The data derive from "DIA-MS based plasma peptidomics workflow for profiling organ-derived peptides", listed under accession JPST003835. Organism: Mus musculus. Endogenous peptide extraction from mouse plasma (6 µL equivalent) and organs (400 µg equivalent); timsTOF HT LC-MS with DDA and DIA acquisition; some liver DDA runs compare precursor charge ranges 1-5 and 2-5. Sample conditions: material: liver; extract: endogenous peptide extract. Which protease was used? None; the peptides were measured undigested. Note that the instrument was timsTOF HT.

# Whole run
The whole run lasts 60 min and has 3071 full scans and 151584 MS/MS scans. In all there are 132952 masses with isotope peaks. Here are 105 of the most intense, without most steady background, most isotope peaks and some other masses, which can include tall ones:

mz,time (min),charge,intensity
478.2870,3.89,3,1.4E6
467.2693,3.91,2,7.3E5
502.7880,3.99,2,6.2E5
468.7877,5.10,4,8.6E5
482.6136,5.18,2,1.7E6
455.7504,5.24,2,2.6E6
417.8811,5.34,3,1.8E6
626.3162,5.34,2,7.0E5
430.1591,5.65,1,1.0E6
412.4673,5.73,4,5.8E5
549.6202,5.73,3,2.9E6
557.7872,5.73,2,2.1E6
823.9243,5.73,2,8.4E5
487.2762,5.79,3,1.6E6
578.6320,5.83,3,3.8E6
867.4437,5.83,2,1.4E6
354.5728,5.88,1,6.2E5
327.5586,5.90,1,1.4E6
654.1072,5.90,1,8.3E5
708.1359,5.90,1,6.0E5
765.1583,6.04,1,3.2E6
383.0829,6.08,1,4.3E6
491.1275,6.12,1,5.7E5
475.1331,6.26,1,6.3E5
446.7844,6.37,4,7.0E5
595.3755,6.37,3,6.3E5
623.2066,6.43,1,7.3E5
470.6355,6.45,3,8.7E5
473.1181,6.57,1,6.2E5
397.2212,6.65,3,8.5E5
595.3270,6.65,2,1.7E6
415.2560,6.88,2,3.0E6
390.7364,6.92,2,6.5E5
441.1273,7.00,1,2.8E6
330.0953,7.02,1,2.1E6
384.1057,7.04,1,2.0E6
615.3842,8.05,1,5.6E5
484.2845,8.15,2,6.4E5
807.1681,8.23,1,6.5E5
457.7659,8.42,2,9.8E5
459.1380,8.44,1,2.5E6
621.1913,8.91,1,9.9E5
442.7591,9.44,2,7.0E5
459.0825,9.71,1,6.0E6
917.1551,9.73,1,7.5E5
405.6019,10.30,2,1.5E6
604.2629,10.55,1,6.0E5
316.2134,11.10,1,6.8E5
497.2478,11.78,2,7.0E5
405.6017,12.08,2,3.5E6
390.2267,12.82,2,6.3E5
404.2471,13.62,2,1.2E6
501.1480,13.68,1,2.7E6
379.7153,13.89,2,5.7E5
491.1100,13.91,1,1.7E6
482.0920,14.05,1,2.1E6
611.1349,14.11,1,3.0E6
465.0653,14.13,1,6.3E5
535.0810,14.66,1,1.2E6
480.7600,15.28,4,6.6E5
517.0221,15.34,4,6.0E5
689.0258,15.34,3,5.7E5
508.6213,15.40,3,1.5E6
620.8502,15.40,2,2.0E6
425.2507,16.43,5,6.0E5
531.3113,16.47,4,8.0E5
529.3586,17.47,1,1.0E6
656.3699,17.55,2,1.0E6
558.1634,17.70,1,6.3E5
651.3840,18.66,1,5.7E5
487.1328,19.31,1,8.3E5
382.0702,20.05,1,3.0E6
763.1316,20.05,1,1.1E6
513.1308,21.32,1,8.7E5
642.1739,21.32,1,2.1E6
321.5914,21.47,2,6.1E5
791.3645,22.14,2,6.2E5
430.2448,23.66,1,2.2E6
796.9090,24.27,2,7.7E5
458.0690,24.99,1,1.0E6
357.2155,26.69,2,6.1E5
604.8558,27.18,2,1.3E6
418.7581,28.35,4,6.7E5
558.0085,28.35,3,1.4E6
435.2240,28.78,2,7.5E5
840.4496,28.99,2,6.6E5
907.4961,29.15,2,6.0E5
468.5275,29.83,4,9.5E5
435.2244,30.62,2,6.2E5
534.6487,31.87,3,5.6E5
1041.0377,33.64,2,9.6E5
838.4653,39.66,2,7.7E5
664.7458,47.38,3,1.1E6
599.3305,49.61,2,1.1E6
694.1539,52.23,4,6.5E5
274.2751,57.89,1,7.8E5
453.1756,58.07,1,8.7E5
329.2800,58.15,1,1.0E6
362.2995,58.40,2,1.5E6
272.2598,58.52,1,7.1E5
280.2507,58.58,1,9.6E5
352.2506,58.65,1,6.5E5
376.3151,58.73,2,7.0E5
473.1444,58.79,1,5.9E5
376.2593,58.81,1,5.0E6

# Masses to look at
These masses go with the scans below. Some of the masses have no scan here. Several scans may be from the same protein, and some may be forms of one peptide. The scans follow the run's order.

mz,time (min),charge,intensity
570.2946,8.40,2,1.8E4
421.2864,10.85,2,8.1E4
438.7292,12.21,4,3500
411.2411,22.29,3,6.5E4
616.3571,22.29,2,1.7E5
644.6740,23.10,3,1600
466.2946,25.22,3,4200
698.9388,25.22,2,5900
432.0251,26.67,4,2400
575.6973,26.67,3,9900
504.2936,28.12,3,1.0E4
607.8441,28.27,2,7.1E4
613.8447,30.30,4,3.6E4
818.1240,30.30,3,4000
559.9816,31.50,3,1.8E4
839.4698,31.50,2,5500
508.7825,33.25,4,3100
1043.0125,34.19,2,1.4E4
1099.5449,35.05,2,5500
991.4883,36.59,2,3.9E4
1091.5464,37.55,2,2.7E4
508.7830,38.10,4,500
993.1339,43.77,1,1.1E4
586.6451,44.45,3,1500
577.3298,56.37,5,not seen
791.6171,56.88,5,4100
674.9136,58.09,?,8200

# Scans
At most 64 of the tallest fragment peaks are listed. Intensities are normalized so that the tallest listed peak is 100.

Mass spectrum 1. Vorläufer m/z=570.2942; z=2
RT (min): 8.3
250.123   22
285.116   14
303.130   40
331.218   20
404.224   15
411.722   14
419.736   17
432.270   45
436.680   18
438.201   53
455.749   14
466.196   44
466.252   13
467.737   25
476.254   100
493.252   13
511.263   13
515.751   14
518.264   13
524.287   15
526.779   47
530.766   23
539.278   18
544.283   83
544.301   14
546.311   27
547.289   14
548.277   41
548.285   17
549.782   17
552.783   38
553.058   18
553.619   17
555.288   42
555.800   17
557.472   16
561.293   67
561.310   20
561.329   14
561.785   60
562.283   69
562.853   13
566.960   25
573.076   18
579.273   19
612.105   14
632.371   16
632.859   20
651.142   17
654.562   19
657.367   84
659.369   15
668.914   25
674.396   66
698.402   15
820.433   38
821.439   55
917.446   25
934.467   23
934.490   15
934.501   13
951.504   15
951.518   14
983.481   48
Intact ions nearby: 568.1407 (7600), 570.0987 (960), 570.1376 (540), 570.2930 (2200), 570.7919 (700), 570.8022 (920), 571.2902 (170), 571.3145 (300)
Interpretation: STNYLETRR (high, 99%)
Source protein: LETM1 domain-containing protein 1 (Letmd1, Q924L1)
Explained peaks: 285.116 b3-H2O, 303.130 b3, 331.218 y2, 432.270 y3, 438.201 a4, 466.196 b4, 467.737 y7-NH3^2, 476.254 y7^2, 518.264 y8-NH3^2, 526.779 y8^2, 544.283 y4-NH3, 561.293 parent-H2O^2, 561.310 y4, 561.785 parent-NH3^2, 562.283 parent-NH3^2 isotope, 579.273 b5, 657.367 y5-NH3, 674.396 y5, 820.433 y6-NH3, 934.467 y7-NH3, 951.504 y7

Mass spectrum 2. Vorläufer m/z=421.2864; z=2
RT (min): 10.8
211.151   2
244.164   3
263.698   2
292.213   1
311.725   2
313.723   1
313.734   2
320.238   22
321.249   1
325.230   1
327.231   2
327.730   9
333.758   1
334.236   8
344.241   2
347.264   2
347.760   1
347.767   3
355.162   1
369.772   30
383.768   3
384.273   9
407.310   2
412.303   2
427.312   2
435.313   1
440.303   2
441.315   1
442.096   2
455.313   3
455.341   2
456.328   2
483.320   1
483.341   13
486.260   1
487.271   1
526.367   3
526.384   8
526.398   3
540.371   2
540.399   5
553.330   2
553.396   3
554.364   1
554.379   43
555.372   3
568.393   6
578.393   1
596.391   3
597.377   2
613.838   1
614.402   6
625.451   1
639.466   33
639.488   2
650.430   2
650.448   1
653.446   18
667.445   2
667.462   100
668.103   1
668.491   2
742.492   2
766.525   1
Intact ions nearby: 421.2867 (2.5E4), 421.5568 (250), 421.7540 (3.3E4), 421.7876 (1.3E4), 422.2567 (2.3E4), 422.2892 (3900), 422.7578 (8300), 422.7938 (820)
Interpretation: VKRVAIVG (high, 99%)
Source protein: Flavin-containing monooxygenase 1 (Fmo1, P50285)
Explained peaks: 325.230 b6-H2O^2, 334.236 b6^2, 383.768 b7^2, 384.273 b3, 455.313 internal-KRVA, 483.341 b4, 526.384 a5, 554.379 b5, 597.377 y6-NH3, 614.402 y6, 639.466 a6, 650.430 b6-NH3, 667.462 b6, 742.492 y7, 766.525 b7

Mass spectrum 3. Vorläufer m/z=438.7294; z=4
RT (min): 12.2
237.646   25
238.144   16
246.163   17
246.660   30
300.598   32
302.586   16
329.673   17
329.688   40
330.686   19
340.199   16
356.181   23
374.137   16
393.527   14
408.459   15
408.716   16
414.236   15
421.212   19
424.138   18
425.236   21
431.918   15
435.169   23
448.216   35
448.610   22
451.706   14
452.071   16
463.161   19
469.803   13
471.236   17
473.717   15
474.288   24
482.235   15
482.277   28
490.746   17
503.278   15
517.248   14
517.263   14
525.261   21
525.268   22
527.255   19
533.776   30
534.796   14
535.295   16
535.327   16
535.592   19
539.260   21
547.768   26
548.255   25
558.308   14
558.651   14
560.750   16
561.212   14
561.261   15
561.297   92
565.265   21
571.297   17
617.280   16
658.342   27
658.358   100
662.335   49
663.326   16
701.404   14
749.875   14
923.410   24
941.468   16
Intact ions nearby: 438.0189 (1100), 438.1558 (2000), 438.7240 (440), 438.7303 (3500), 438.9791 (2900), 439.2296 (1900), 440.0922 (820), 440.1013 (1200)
Interpretation: no confident match

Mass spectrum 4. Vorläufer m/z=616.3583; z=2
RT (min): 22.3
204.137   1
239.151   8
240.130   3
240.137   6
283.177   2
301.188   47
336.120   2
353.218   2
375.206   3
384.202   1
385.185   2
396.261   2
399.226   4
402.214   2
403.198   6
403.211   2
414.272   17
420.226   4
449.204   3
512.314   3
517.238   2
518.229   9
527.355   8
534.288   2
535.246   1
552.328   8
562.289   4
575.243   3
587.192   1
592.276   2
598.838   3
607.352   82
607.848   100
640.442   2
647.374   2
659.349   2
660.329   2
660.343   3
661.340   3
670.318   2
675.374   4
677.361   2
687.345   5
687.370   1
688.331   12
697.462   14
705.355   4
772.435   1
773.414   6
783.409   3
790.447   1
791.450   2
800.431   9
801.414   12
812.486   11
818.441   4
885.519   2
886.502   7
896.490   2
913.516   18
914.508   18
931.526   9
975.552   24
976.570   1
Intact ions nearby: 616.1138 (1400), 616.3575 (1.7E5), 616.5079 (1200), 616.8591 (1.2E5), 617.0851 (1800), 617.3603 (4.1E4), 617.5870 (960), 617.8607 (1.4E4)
Interpretation: QKYDGIILPGK (high, 99%)
Source protein: Large ribosomal subunit protein uL5 (Rpl11, Q9CXW4)
Explained peaks: 204.137 y2, 239.151 b2-H2O, 240.137 b2-NH3, 283.177 y3-H2O, 301.188 y3, 336.120 internal-YDG, 396.261 y4-H2O, 399.226 internal-DGII, 402.214 b3-H2O, 403.198 b3-NH3, 414.272 y4, 420.226 b3, 449.204 internal-YDGI, 517.238 b4-H2O, 518.229 b4-NH3, 527.355 y5, 535.246 b4, 552.328 y10^2, 575.243 b5-NH3, 592.276 b5, 607.352 parent-H2O^2, 607.848 parent-NH3^2, 640.442 y6, 677.361 a6, 687.345 b6-H2O, 688.331 b6-NH3, 697.462 y7, 705.355 b6, 790.447 a7, 800.431 b7-H2O, 801.414 b7-NH3, 812.486 y8, 818.441 b7, 913.516 b8-H2O, 914.508 b8-NH3, 931.526 b8, 975.552 y9

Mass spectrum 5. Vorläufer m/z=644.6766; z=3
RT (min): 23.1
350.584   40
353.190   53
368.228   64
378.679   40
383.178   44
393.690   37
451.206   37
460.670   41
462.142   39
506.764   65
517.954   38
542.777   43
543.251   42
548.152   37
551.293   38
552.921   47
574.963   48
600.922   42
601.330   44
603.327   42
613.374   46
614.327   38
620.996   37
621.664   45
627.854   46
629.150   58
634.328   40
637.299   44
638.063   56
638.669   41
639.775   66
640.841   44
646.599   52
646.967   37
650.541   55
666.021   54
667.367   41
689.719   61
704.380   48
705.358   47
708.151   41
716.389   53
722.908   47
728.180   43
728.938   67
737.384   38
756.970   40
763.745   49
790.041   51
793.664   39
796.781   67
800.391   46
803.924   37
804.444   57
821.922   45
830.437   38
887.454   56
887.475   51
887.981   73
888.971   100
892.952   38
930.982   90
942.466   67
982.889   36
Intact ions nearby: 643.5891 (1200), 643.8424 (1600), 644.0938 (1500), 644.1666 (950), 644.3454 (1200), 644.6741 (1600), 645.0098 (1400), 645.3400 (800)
Interpretation: ASSNQQRVASVVAHELVH (high, 99%)
Source protein: Glutamyl aminopeptidase (Enpep, P16406)
Explained peaks: 353.190 y6^2, 368.228 y3, 614.327 b12^2, 620.996 y17^3, 634.328 y5, 638.669 parent-H2O^3, 640.841 b13-H2O^2, 705.358 y6, 722.908 y13^2, 804.444 y7, 830.437 b16-H2O^2, 887.475 y16^2, 887.981 y16^2 isotope, 888.971 b17^2, 930.982 y17^2, 942.466 b9

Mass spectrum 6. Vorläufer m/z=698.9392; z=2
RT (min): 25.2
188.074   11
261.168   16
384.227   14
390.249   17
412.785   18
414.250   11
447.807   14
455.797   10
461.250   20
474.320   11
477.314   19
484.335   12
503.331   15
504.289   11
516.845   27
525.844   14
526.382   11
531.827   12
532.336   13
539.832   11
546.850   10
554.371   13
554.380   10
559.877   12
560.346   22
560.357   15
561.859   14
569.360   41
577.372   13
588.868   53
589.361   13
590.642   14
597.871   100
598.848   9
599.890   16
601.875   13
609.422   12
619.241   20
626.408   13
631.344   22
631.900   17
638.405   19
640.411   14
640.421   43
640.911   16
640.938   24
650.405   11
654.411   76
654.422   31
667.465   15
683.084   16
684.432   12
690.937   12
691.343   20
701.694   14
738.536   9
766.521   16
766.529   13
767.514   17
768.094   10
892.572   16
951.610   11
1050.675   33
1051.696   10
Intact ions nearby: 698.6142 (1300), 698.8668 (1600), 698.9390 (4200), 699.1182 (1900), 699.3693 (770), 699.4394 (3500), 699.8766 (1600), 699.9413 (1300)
Relative to scan 2, the neutral mass is about 555.31 Da heavier. The peaks in common include scan 2's b5, b6 and b7.
Interpretation: VKRVAIVGAGVSGLA (high, 99%)
Source protein: Flavin-containing monooxygenase 1 (Fmo1, P50285)
Explained peaks: 516.845 b11-H2O^2, 525.844 b11^2, 526.382 a5, 554.380 b5, 560.357 b12-H2O^2, 569.360 b12^2, 588.868 b13-H2O^2, 589.361 b13-NH3^2, 597.871 b13^2, 631.344 y8, 654.411 b14^2, 667.465 b6, 738.536 a7, 766.529 b7, 951.610 b10, 1050.675 b11

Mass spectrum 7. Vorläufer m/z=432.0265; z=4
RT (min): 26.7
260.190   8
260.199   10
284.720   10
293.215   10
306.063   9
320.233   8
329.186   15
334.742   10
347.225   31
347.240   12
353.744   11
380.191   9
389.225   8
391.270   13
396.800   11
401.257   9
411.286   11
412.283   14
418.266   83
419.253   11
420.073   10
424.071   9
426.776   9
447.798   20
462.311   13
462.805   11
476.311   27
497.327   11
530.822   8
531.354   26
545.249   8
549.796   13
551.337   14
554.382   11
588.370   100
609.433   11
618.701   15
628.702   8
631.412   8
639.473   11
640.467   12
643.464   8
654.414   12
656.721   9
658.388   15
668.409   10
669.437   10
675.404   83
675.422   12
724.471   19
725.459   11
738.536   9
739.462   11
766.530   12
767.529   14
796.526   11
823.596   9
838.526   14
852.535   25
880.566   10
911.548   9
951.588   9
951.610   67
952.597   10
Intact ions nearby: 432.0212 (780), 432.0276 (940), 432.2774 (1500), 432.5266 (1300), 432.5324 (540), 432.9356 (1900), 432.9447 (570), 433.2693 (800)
Compared with scan 6, this peptide measures about 328.21 Da heavier. Shared peaks include scan 6's b5, b7, b10 and b14^2.
Interpretation: VKRVAIVGAGVSGLASIK (high, 99%)
Source protein: Flavin-containing monooxygenase 1 (Fmo1, P50285)
Explained peaks: 260.199 y2, 347.225 y3, 412.283 b8^2, 418.266 y4, 447.798 b9^2, 476.311 b10^2, 531.354 y5, 554.382 b5, 588.370 y6, 654.414 b14^2, 658.388 y7-NH3, 675.404 y7, 738.536 a7, 766.530 b7, 951.610 b10

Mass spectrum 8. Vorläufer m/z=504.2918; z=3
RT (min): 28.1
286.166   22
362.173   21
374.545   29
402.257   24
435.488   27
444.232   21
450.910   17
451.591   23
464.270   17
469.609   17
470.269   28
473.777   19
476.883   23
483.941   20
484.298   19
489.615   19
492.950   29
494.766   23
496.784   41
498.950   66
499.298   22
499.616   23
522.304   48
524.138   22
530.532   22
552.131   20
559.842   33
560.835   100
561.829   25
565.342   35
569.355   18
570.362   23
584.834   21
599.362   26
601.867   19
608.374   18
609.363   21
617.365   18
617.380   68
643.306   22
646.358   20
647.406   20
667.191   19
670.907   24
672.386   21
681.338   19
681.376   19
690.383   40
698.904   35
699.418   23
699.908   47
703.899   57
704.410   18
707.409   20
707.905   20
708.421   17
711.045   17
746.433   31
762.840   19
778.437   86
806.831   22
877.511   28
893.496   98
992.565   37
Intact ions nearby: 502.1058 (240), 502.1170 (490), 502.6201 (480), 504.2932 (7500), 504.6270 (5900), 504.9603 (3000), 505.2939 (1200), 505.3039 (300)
Interpretation: NYLKVFFQRAKP (high, 99%)
Source protein: Exportin-T (Xpot, Q9CRT8)
Explained peaks: 484.298 internal-QRAK, 496.784 y8^2, 522.304 internal-KVFF, 560.835 y9^2, 599.362 y5, 617.380 y10^2, 690.383 y11-NH3^2, 698.904 y11^2, 746.433 y6, 893.496 y7, 992.565 y8

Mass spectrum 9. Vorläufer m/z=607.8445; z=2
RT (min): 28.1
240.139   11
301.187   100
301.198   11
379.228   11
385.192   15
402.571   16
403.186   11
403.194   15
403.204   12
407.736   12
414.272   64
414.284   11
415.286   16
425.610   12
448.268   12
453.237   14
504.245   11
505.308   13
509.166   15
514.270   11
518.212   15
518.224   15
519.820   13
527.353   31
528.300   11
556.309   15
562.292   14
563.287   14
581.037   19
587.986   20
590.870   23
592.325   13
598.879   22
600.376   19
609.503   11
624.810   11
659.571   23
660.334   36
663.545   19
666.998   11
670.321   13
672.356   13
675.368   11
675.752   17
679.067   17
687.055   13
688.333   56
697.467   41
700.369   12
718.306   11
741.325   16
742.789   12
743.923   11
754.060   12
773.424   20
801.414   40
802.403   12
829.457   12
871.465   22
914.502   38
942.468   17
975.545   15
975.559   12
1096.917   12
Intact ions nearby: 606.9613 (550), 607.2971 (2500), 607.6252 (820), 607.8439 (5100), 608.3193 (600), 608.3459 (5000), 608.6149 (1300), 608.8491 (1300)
Compared with scan 4, the neutral mass is about 17.03 Da lighter. The peaks in common include that scan's y3, y4, y5, y7 and y9. Shifted by that mass: that scan's b3 to 403.194, b4 to 518.224, b6 to 688.333, b7 to 801.414, b8 to 914.502.
Interpretation: [Gln->pyro-Glu]-QKYDGIILPGK (high, 99%)
Source protein: Large ribosomal subunit protein uL5 (Rpl11, Q9CXW4)
Explained peaks: 240.139 b2, 301.187 y3, 385.192 b3-H2O, 403.194 b3, 414.272 y4, 518.224 b4, 527.353 y5, 660.334 a6, 670.321 b6-H2O, 688.333 b6, 697.467 y7, 773.424 a7, 801.414 b7, 914.502 b8, 975.545 y9

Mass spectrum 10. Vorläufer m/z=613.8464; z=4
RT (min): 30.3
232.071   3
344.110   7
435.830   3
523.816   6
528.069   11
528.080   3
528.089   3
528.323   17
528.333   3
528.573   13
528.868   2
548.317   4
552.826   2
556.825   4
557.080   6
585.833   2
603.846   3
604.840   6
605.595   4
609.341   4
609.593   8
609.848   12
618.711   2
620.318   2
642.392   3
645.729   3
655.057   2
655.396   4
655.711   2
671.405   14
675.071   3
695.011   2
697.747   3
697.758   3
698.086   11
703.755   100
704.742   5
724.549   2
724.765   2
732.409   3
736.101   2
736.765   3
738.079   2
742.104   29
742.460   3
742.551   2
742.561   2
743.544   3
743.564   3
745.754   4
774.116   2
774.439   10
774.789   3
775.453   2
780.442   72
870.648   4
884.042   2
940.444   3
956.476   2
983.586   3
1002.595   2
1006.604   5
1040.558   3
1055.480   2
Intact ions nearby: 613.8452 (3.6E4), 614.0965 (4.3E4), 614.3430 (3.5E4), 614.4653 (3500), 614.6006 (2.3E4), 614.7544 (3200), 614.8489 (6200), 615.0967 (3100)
Interpretation: [Acetyl]-ADDPSAADRNVEIWKIKKLIK (high, 99%)
Source protein: Eukaryotic peptide chain release factor subunit 1 (Etf1, Q8BWY3)
Explained peaks: 344.110 b3, 435.830 y7^2, 528.069 y18^4, 528.323 y18^4 isotope, 528.573 y18^4 2nd isotope, 528.868 y8^2, 556.825 y19^4, 557.080 y19^4 isotope, 609.341 parent-H2O^4, 609.593 parent-NH3^4, 609.848 parent-NH3^4 isotope, 618.711 y15^3, 642.392 y16^3, 671.405 y17^3, 703.755 y18^3, 742.104 y19^3, 742.551 y6, 780.442 y20^3, 870.648 y7, 1006.604 y17^2, 1040.558 b18^2

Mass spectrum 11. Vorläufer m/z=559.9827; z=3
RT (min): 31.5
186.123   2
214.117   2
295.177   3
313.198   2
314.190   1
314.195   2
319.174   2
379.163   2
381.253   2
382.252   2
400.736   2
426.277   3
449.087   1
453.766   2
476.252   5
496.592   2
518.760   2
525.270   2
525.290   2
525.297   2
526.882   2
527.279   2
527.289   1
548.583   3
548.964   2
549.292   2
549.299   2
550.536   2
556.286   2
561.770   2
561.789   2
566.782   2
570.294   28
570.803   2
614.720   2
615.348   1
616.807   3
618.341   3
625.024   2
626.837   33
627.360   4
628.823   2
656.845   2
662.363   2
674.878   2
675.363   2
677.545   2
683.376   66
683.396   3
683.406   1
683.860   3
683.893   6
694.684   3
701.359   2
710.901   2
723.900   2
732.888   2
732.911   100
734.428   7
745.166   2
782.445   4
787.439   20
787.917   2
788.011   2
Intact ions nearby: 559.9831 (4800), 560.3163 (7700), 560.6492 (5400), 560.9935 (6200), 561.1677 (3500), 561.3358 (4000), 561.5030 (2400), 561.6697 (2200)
Interpretation: NVVLLSTNYLETRR (fairly high, 90%)
Source protein: LETM1 domain-containing protein 1 (Letmd1, Q924L1)
Explained peaks: 186.123 a2, 214.117 b2, 295.177 b3-H2O, 314.195 y2-NH3, 379.163 internal-TNY, 426.277 b4, 476.252 y7^2, 570.294 y9^2, 626.837 y10^2, 683.376 y11^2, 723.900 y12-H2O^2, 732.911 y12^2, 782.445 y13^2

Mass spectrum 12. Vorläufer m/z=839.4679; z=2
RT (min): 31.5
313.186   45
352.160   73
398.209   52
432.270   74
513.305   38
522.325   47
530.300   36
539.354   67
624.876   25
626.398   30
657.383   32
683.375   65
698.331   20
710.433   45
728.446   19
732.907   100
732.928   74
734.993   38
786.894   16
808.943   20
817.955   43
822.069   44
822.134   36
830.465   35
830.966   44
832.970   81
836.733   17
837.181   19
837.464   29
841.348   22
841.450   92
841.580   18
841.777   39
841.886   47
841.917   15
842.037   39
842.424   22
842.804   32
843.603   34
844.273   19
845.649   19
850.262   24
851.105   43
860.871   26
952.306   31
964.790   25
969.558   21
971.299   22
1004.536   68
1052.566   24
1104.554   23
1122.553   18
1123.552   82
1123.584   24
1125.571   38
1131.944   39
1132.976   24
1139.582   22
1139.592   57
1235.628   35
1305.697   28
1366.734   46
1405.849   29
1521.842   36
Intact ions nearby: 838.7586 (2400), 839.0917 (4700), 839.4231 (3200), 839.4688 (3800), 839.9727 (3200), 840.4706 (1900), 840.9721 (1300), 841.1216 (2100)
Interpretation: NVVLLSTNYLETRR (high, 99%)
Source protein: LETM1 domain-containing protein 1 (Letmd1, Q924L1)
Explained peaks: 313.186 b3, 432.270 y3, 522.325 b5-NH3, 539.354 b5, 626.398 b6, 683.375 y11^2, 732.907 y12^2, 830.465 parent-H2O^2, 830.966 parent-NH3^2, 837.464 y6, 1004.536 b9, 1052.566 y8, 1122.553 y9-NH3, 1139.582 y9, 1235.628 y10-NH3

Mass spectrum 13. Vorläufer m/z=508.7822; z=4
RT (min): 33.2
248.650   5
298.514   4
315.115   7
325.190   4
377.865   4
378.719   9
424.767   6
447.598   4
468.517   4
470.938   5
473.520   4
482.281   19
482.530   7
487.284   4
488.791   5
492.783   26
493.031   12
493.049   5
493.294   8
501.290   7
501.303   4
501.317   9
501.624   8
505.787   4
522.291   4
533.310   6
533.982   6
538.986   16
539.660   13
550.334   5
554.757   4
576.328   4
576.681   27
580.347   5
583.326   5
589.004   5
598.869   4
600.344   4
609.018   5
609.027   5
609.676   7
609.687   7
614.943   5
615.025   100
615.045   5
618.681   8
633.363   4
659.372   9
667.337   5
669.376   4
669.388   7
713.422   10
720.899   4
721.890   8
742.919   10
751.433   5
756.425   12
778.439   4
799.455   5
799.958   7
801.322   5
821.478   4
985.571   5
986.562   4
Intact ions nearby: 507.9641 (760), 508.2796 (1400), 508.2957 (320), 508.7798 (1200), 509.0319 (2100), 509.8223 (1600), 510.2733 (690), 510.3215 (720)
Interpretation: [Acetyl]-M[Oxidation]DLLFGRRKTPEELLR (fairly high, 90%)
Source protein: Charged multivesicular body protein 2a (Chmp2a, Q9DB34)
Explained peaks: 378.719 y6^2, 492.783 parent-CH4SO^4, 493.031 parent-CH4SO^4 isotope, 493.294 y8^2, 501.290 y12^3, 501.624 y12^3 isotope, 538.986 y13^3, 576.681 y14^3, 615.025 y15^3, 659.372 y5, 669.388 y11-NH3^2, 742.919 y12-NH3^2, 751.433 y12^2, 756.425 y6, 799.455 y13-NH3^2, 799.958 y13-NH3^2 isotope, 985.571 y8

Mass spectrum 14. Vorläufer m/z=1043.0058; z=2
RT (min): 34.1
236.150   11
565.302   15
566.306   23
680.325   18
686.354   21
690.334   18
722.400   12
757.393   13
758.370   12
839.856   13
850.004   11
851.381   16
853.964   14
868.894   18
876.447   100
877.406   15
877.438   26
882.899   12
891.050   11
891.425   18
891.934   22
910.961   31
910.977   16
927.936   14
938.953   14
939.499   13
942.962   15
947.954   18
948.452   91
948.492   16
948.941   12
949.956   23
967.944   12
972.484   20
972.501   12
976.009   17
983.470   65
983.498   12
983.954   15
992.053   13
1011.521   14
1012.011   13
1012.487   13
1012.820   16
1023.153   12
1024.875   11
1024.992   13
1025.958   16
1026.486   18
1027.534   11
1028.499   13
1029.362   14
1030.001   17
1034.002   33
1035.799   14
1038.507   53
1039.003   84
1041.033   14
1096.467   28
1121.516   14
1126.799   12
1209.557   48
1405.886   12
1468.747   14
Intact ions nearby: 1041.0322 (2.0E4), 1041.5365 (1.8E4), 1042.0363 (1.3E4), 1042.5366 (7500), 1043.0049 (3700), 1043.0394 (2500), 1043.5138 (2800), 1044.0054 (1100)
Interpretation: SNRSGM[Oxidation]TTGSTLPVDGGFLAT (fairly high, 90%)
Source protein: L-xylulose reductase (Dcxr, Q91X52)
Explained peaks: 565.302 y6, 680.325 y7, 851.381 b8, 876.447 y9, 882.899 b18-NH3^2, 891.425 b18^2, 891.934 b18^2 isotope, 938.953 b19-H2O^2, 947.954 b19^2, 983.470 b20^2, 1034.002 parent-H2O^2, 1096.467 b11, 1209.557 b12

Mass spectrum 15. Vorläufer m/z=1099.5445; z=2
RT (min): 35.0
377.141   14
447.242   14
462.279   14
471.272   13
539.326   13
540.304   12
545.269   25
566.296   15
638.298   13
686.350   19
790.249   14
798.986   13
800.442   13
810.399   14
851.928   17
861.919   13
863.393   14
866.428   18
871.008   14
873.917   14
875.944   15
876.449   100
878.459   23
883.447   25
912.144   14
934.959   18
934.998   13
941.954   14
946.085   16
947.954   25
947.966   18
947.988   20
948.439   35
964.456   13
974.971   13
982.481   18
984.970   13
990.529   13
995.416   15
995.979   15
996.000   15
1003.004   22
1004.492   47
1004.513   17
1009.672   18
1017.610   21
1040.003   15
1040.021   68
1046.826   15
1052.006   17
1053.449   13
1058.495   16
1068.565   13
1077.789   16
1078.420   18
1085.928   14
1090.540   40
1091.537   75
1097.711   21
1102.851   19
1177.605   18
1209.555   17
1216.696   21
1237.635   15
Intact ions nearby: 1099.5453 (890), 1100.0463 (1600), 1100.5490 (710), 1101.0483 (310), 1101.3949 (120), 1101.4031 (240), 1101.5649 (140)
Compared with scan 14, the neutral mass is about 113.08 Da heavier. Shared peaks include that scan's y9. Shifted by that mass, divided by the ion's charge: scan 14's b8 to 964.456 (b9 here), b11 to 1209.555 (b12 here), b18^2 to 947.954 (b19^2 here), b19^2 to 1004.492 (b20^2 here), b20^2 to 1040.021 (b21^2 here).
Interpretation: LSNRSGM[Oxidation]TTGSTLPVDGGFLAT (fairly high, 90%)
Source protein: L-xylulose reductase (Dcxr, Q91X52)
Explained peaks: 471.272 b4, 863.393 b8, 876.449 y9, 947.954 b19^2, 964.456 b9, 995.979 b20-NH3^2, 1004.492 b20^2, 1040.021 b21^2, 1090.540 parent-H2O^2, 1177.605 y12, 1209.555 b12

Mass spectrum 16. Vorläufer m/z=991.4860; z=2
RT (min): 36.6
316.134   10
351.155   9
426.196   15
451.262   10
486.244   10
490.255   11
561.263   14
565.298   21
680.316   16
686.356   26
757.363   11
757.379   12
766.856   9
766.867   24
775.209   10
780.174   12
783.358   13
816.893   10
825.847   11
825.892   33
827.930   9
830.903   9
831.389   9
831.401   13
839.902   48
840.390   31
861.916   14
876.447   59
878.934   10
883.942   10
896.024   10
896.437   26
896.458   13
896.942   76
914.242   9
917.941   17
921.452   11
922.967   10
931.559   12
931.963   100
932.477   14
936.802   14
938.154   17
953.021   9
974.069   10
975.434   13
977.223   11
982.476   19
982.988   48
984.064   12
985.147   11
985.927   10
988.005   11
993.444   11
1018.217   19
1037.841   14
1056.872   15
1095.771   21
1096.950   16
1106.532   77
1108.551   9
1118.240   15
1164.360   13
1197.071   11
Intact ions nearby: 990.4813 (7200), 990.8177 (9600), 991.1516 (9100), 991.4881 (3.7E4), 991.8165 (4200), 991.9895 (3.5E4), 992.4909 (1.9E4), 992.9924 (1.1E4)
Relative to scan 14, this peptide measures about 103.04 Da lighter. Shared peaks include scan 14's y6, y7 and y9. Shifted by that mass, divided by the ion's charge: that scan's b11 to 993.444 (b10 here), b12 to 1106.532 (b11 here), b18^2 to 839.902 (b17^2 here), b19^2 to 896.437 (b18^2 here), b20^2 to 931.963 (b19^2 here).
Interpretation: NRSGMTTGSTLPVDGGFLAT (fairly high, 90%)
Source protein: L-xylulose reductase (Dcxr, Q91X52)
Explained peaks: 451.262 y4, 565.298 y6, 680.316 y7, 757.363 b16-H2O^2, 830.903 b17-H2O^2, 831.389 b17-NH3^2, 831.401 b17-H2O^2 isotope, 839.902 b17^2, 876.447 y9, 896.437 b18^2, 922.967 b19-H2O^2, 931.963 b19^2, 975.434 b10-H2O, 982.476 parent-H2O^2, 982.988 parent-NH3^2, 993.444 b10, 1106.532 b11

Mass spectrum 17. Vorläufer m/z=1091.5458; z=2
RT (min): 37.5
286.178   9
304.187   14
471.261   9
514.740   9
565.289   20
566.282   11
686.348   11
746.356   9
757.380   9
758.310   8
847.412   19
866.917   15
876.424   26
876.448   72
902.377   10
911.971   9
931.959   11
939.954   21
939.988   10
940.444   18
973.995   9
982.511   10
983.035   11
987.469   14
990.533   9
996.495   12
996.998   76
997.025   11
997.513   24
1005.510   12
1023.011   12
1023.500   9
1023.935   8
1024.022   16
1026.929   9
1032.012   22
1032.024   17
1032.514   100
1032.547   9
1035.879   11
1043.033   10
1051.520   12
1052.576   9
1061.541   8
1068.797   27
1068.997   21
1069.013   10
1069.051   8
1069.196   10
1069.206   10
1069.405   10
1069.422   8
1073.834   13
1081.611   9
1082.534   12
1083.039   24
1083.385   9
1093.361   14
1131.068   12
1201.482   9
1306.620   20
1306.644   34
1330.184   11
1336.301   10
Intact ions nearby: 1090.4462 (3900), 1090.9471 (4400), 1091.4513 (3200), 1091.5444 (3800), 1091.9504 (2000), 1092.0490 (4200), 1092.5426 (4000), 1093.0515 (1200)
Against scan 15, the neutral mass is about 16.00 Da lighter. The peaks in common include scan 15's b4 and y9. Moved by the same mass, divided by the ion's charge: that scan's b8 to 847.412, b19^2 to 939.954, b20^2 to 996.495, b21^2 to 1032.012.
Interpretation: LSNRSGMTTGSTLPVDGGFLAT (fairly high, 90%)
Source protein: L-xylulose reductase (Dcxr, Q91X52)
Explained peaks: 286.178 y3-H2O, 304.187 y3, 471.261 b4, 565.289 y6, 746.356 b7, 847.412 b8, 876.448 y9, 939.954 b19^2, 987.469 b10-H2O, 996.495 b20^2, 1023.011 b21-H2O^2, 1023.500 b21-NH3^2, 1032.012 b21^2, 1082.534 parent-H2O^2, 1083.039 parent-NH3^2, 1306.644 b13

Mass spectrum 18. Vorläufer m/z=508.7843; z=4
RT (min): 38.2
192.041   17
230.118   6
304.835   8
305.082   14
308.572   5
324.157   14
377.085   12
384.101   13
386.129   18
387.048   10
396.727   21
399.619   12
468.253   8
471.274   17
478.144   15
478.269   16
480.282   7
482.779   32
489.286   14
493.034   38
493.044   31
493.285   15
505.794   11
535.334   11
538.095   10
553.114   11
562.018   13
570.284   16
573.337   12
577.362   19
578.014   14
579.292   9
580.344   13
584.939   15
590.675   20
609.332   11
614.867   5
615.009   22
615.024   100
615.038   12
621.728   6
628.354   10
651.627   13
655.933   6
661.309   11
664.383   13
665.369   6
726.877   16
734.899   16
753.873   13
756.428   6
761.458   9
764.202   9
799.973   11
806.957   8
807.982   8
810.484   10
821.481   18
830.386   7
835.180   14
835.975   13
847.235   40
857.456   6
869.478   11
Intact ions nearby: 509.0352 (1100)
The same precursor as scan 13, but 5 min later. Recurring here: that scan's y6, y8^2 and y15^3.
Interpretation: [Acetyl]-M[Oxidation]DLLFGRRKTPEELLR (low, 60%); alternatively something else (low, 40%)
Source protein: Charged multivesicular body protein 2a (Chmp2a, Q9DB34), if the peptide is right
Explained peaks: 305.082 b2, 493.285 y8^2, 615.024 y15^3, 756.428 y6, 807.982 y13^2, 857.456 y7

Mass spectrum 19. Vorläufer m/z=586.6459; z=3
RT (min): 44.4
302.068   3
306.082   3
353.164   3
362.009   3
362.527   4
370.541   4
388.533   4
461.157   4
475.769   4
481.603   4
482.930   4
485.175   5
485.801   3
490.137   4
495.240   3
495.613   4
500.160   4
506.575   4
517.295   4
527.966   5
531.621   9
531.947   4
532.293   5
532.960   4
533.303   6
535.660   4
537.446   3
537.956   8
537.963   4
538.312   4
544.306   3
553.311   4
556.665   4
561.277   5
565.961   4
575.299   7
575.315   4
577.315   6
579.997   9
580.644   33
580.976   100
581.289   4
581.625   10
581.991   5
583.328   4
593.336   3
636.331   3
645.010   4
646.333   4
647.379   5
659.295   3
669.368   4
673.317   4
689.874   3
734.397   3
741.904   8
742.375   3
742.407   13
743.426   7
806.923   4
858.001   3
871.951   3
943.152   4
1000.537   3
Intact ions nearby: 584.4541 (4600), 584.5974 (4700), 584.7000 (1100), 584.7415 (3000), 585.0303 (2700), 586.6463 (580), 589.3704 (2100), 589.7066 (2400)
Interpretation: not identified

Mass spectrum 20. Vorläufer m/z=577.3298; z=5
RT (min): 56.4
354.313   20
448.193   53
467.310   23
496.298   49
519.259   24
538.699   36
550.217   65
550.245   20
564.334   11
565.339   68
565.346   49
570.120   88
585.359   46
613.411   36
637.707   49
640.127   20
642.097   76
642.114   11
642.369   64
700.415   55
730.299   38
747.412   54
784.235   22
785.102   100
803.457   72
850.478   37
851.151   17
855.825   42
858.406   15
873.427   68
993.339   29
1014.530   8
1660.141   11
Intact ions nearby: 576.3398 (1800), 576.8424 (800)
Interpretation: no peptide assigned

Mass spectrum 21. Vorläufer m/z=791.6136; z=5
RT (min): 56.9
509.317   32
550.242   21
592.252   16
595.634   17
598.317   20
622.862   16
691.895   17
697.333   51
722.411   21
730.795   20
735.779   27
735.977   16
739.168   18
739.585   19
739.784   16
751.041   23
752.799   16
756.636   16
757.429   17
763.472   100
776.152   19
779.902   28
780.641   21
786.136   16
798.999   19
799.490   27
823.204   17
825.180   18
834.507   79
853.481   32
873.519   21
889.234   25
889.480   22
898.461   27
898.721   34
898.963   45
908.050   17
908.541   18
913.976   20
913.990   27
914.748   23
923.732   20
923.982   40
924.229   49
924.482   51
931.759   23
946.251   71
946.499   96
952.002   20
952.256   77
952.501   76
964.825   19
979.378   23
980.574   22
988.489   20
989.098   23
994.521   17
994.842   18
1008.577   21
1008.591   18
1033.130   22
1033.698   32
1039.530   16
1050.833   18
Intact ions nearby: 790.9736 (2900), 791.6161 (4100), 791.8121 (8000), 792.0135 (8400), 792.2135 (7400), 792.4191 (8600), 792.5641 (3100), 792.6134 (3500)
Interpretation: no reliable match

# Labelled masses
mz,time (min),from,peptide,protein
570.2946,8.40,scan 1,STNYLETRR,Letmd1
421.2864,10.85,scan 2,VKRVAIVG,Fmo1
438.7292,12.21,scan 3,unassigned,-
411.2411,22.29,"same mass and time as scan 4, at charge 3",QKYDGIILPGK,Rpl11
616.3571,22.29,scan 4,QKYDGIILPGK,Rpl11
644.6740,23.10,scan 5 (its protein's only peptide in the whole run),ASSNQQRVASVVAHELVH,Enpep (rests on one peptide)
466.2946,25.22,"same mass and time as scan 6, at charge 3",VKRVAIVGAGVSGLA,Fmo1
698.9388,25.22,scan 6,VKRVAIVGAGVSGLA,Fmo1
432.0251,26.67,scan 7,VKRVAIVGAGVSGLASIK,Fmo1
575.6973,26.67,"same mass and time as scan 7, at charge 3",VKRVAIVGAGVSGLASIK,Fmo1
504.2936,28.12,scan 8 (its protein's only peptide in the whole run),NYLKVFFQRAKP,Xpot (rests on one peptide)
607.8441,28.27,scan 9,[Gln->pyro-Glu]-QKYDGIILPGK,Rpl11
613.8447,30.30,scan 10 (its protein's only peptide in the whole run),[Acetyl]-ADDPSAADRNVEIWKIKKLIK,Etf1 (rests on one peptide)
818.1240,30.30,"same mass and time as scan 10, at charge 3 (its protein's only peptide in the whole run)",[Acetyl]-ADDPSAADRNVEIWKIKKLIK,Etf1 (rests on one peptide)
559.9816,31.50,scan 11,NVVLLSTNYLETRR,Letmd1
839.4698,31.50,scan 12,NVVLLSTNYLETRR,Letmd1
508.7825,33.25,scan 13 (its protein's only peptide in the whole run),[Acetyl]-M[Oxidation]DLLFGRRKTPEELLR,Chmp2a (rests on one peptide)
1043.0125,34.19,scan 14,SNRSGM[Oxidation]TTGSTLPVDGGFLAT,Dcxr
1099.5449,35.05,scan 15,LSNRSGM[Oxidation]TTGSTLPVDGGFLAT,Dcxr
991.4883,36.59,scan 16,NRSGMTTGSTLPVDGGFLAT,Dcxr
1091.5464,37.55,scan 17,LSNRSGMTTGSTLPVDGGFLAT,Dcxr
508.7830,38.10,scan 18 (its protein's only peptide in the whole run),[Acetyl]-M[Oxidation]DLLFGRRKTPEELLR (uncertain),"Chmp2a, if the peptide is right (rests on one peptide)"
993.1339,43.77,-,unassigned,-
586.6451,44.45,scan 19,unassigned,-
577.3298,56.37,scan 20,unassigned,-
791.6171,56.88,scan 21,unassigned,-
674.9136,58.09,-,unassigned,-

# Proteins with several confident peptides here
- Scans 1, 11 and 12: 2 peptides of LETM1 domain-containing protein 1 (Letmd1, Q924L1). These scans cover residues 347-360 of its 360 residues.
- Scans 2, 6 and 7: 3 peptides of Flavin-containing monooxygenase 1 (Fmo1, P50285). These scans cover residues 2-19 of its 532 residues.
- Scans 14, 15, 16 and 17: 3 peptides of L-xylulose reductase (Dcxr, Q91X52). These scans cover residues 223-244 of its 244 residues.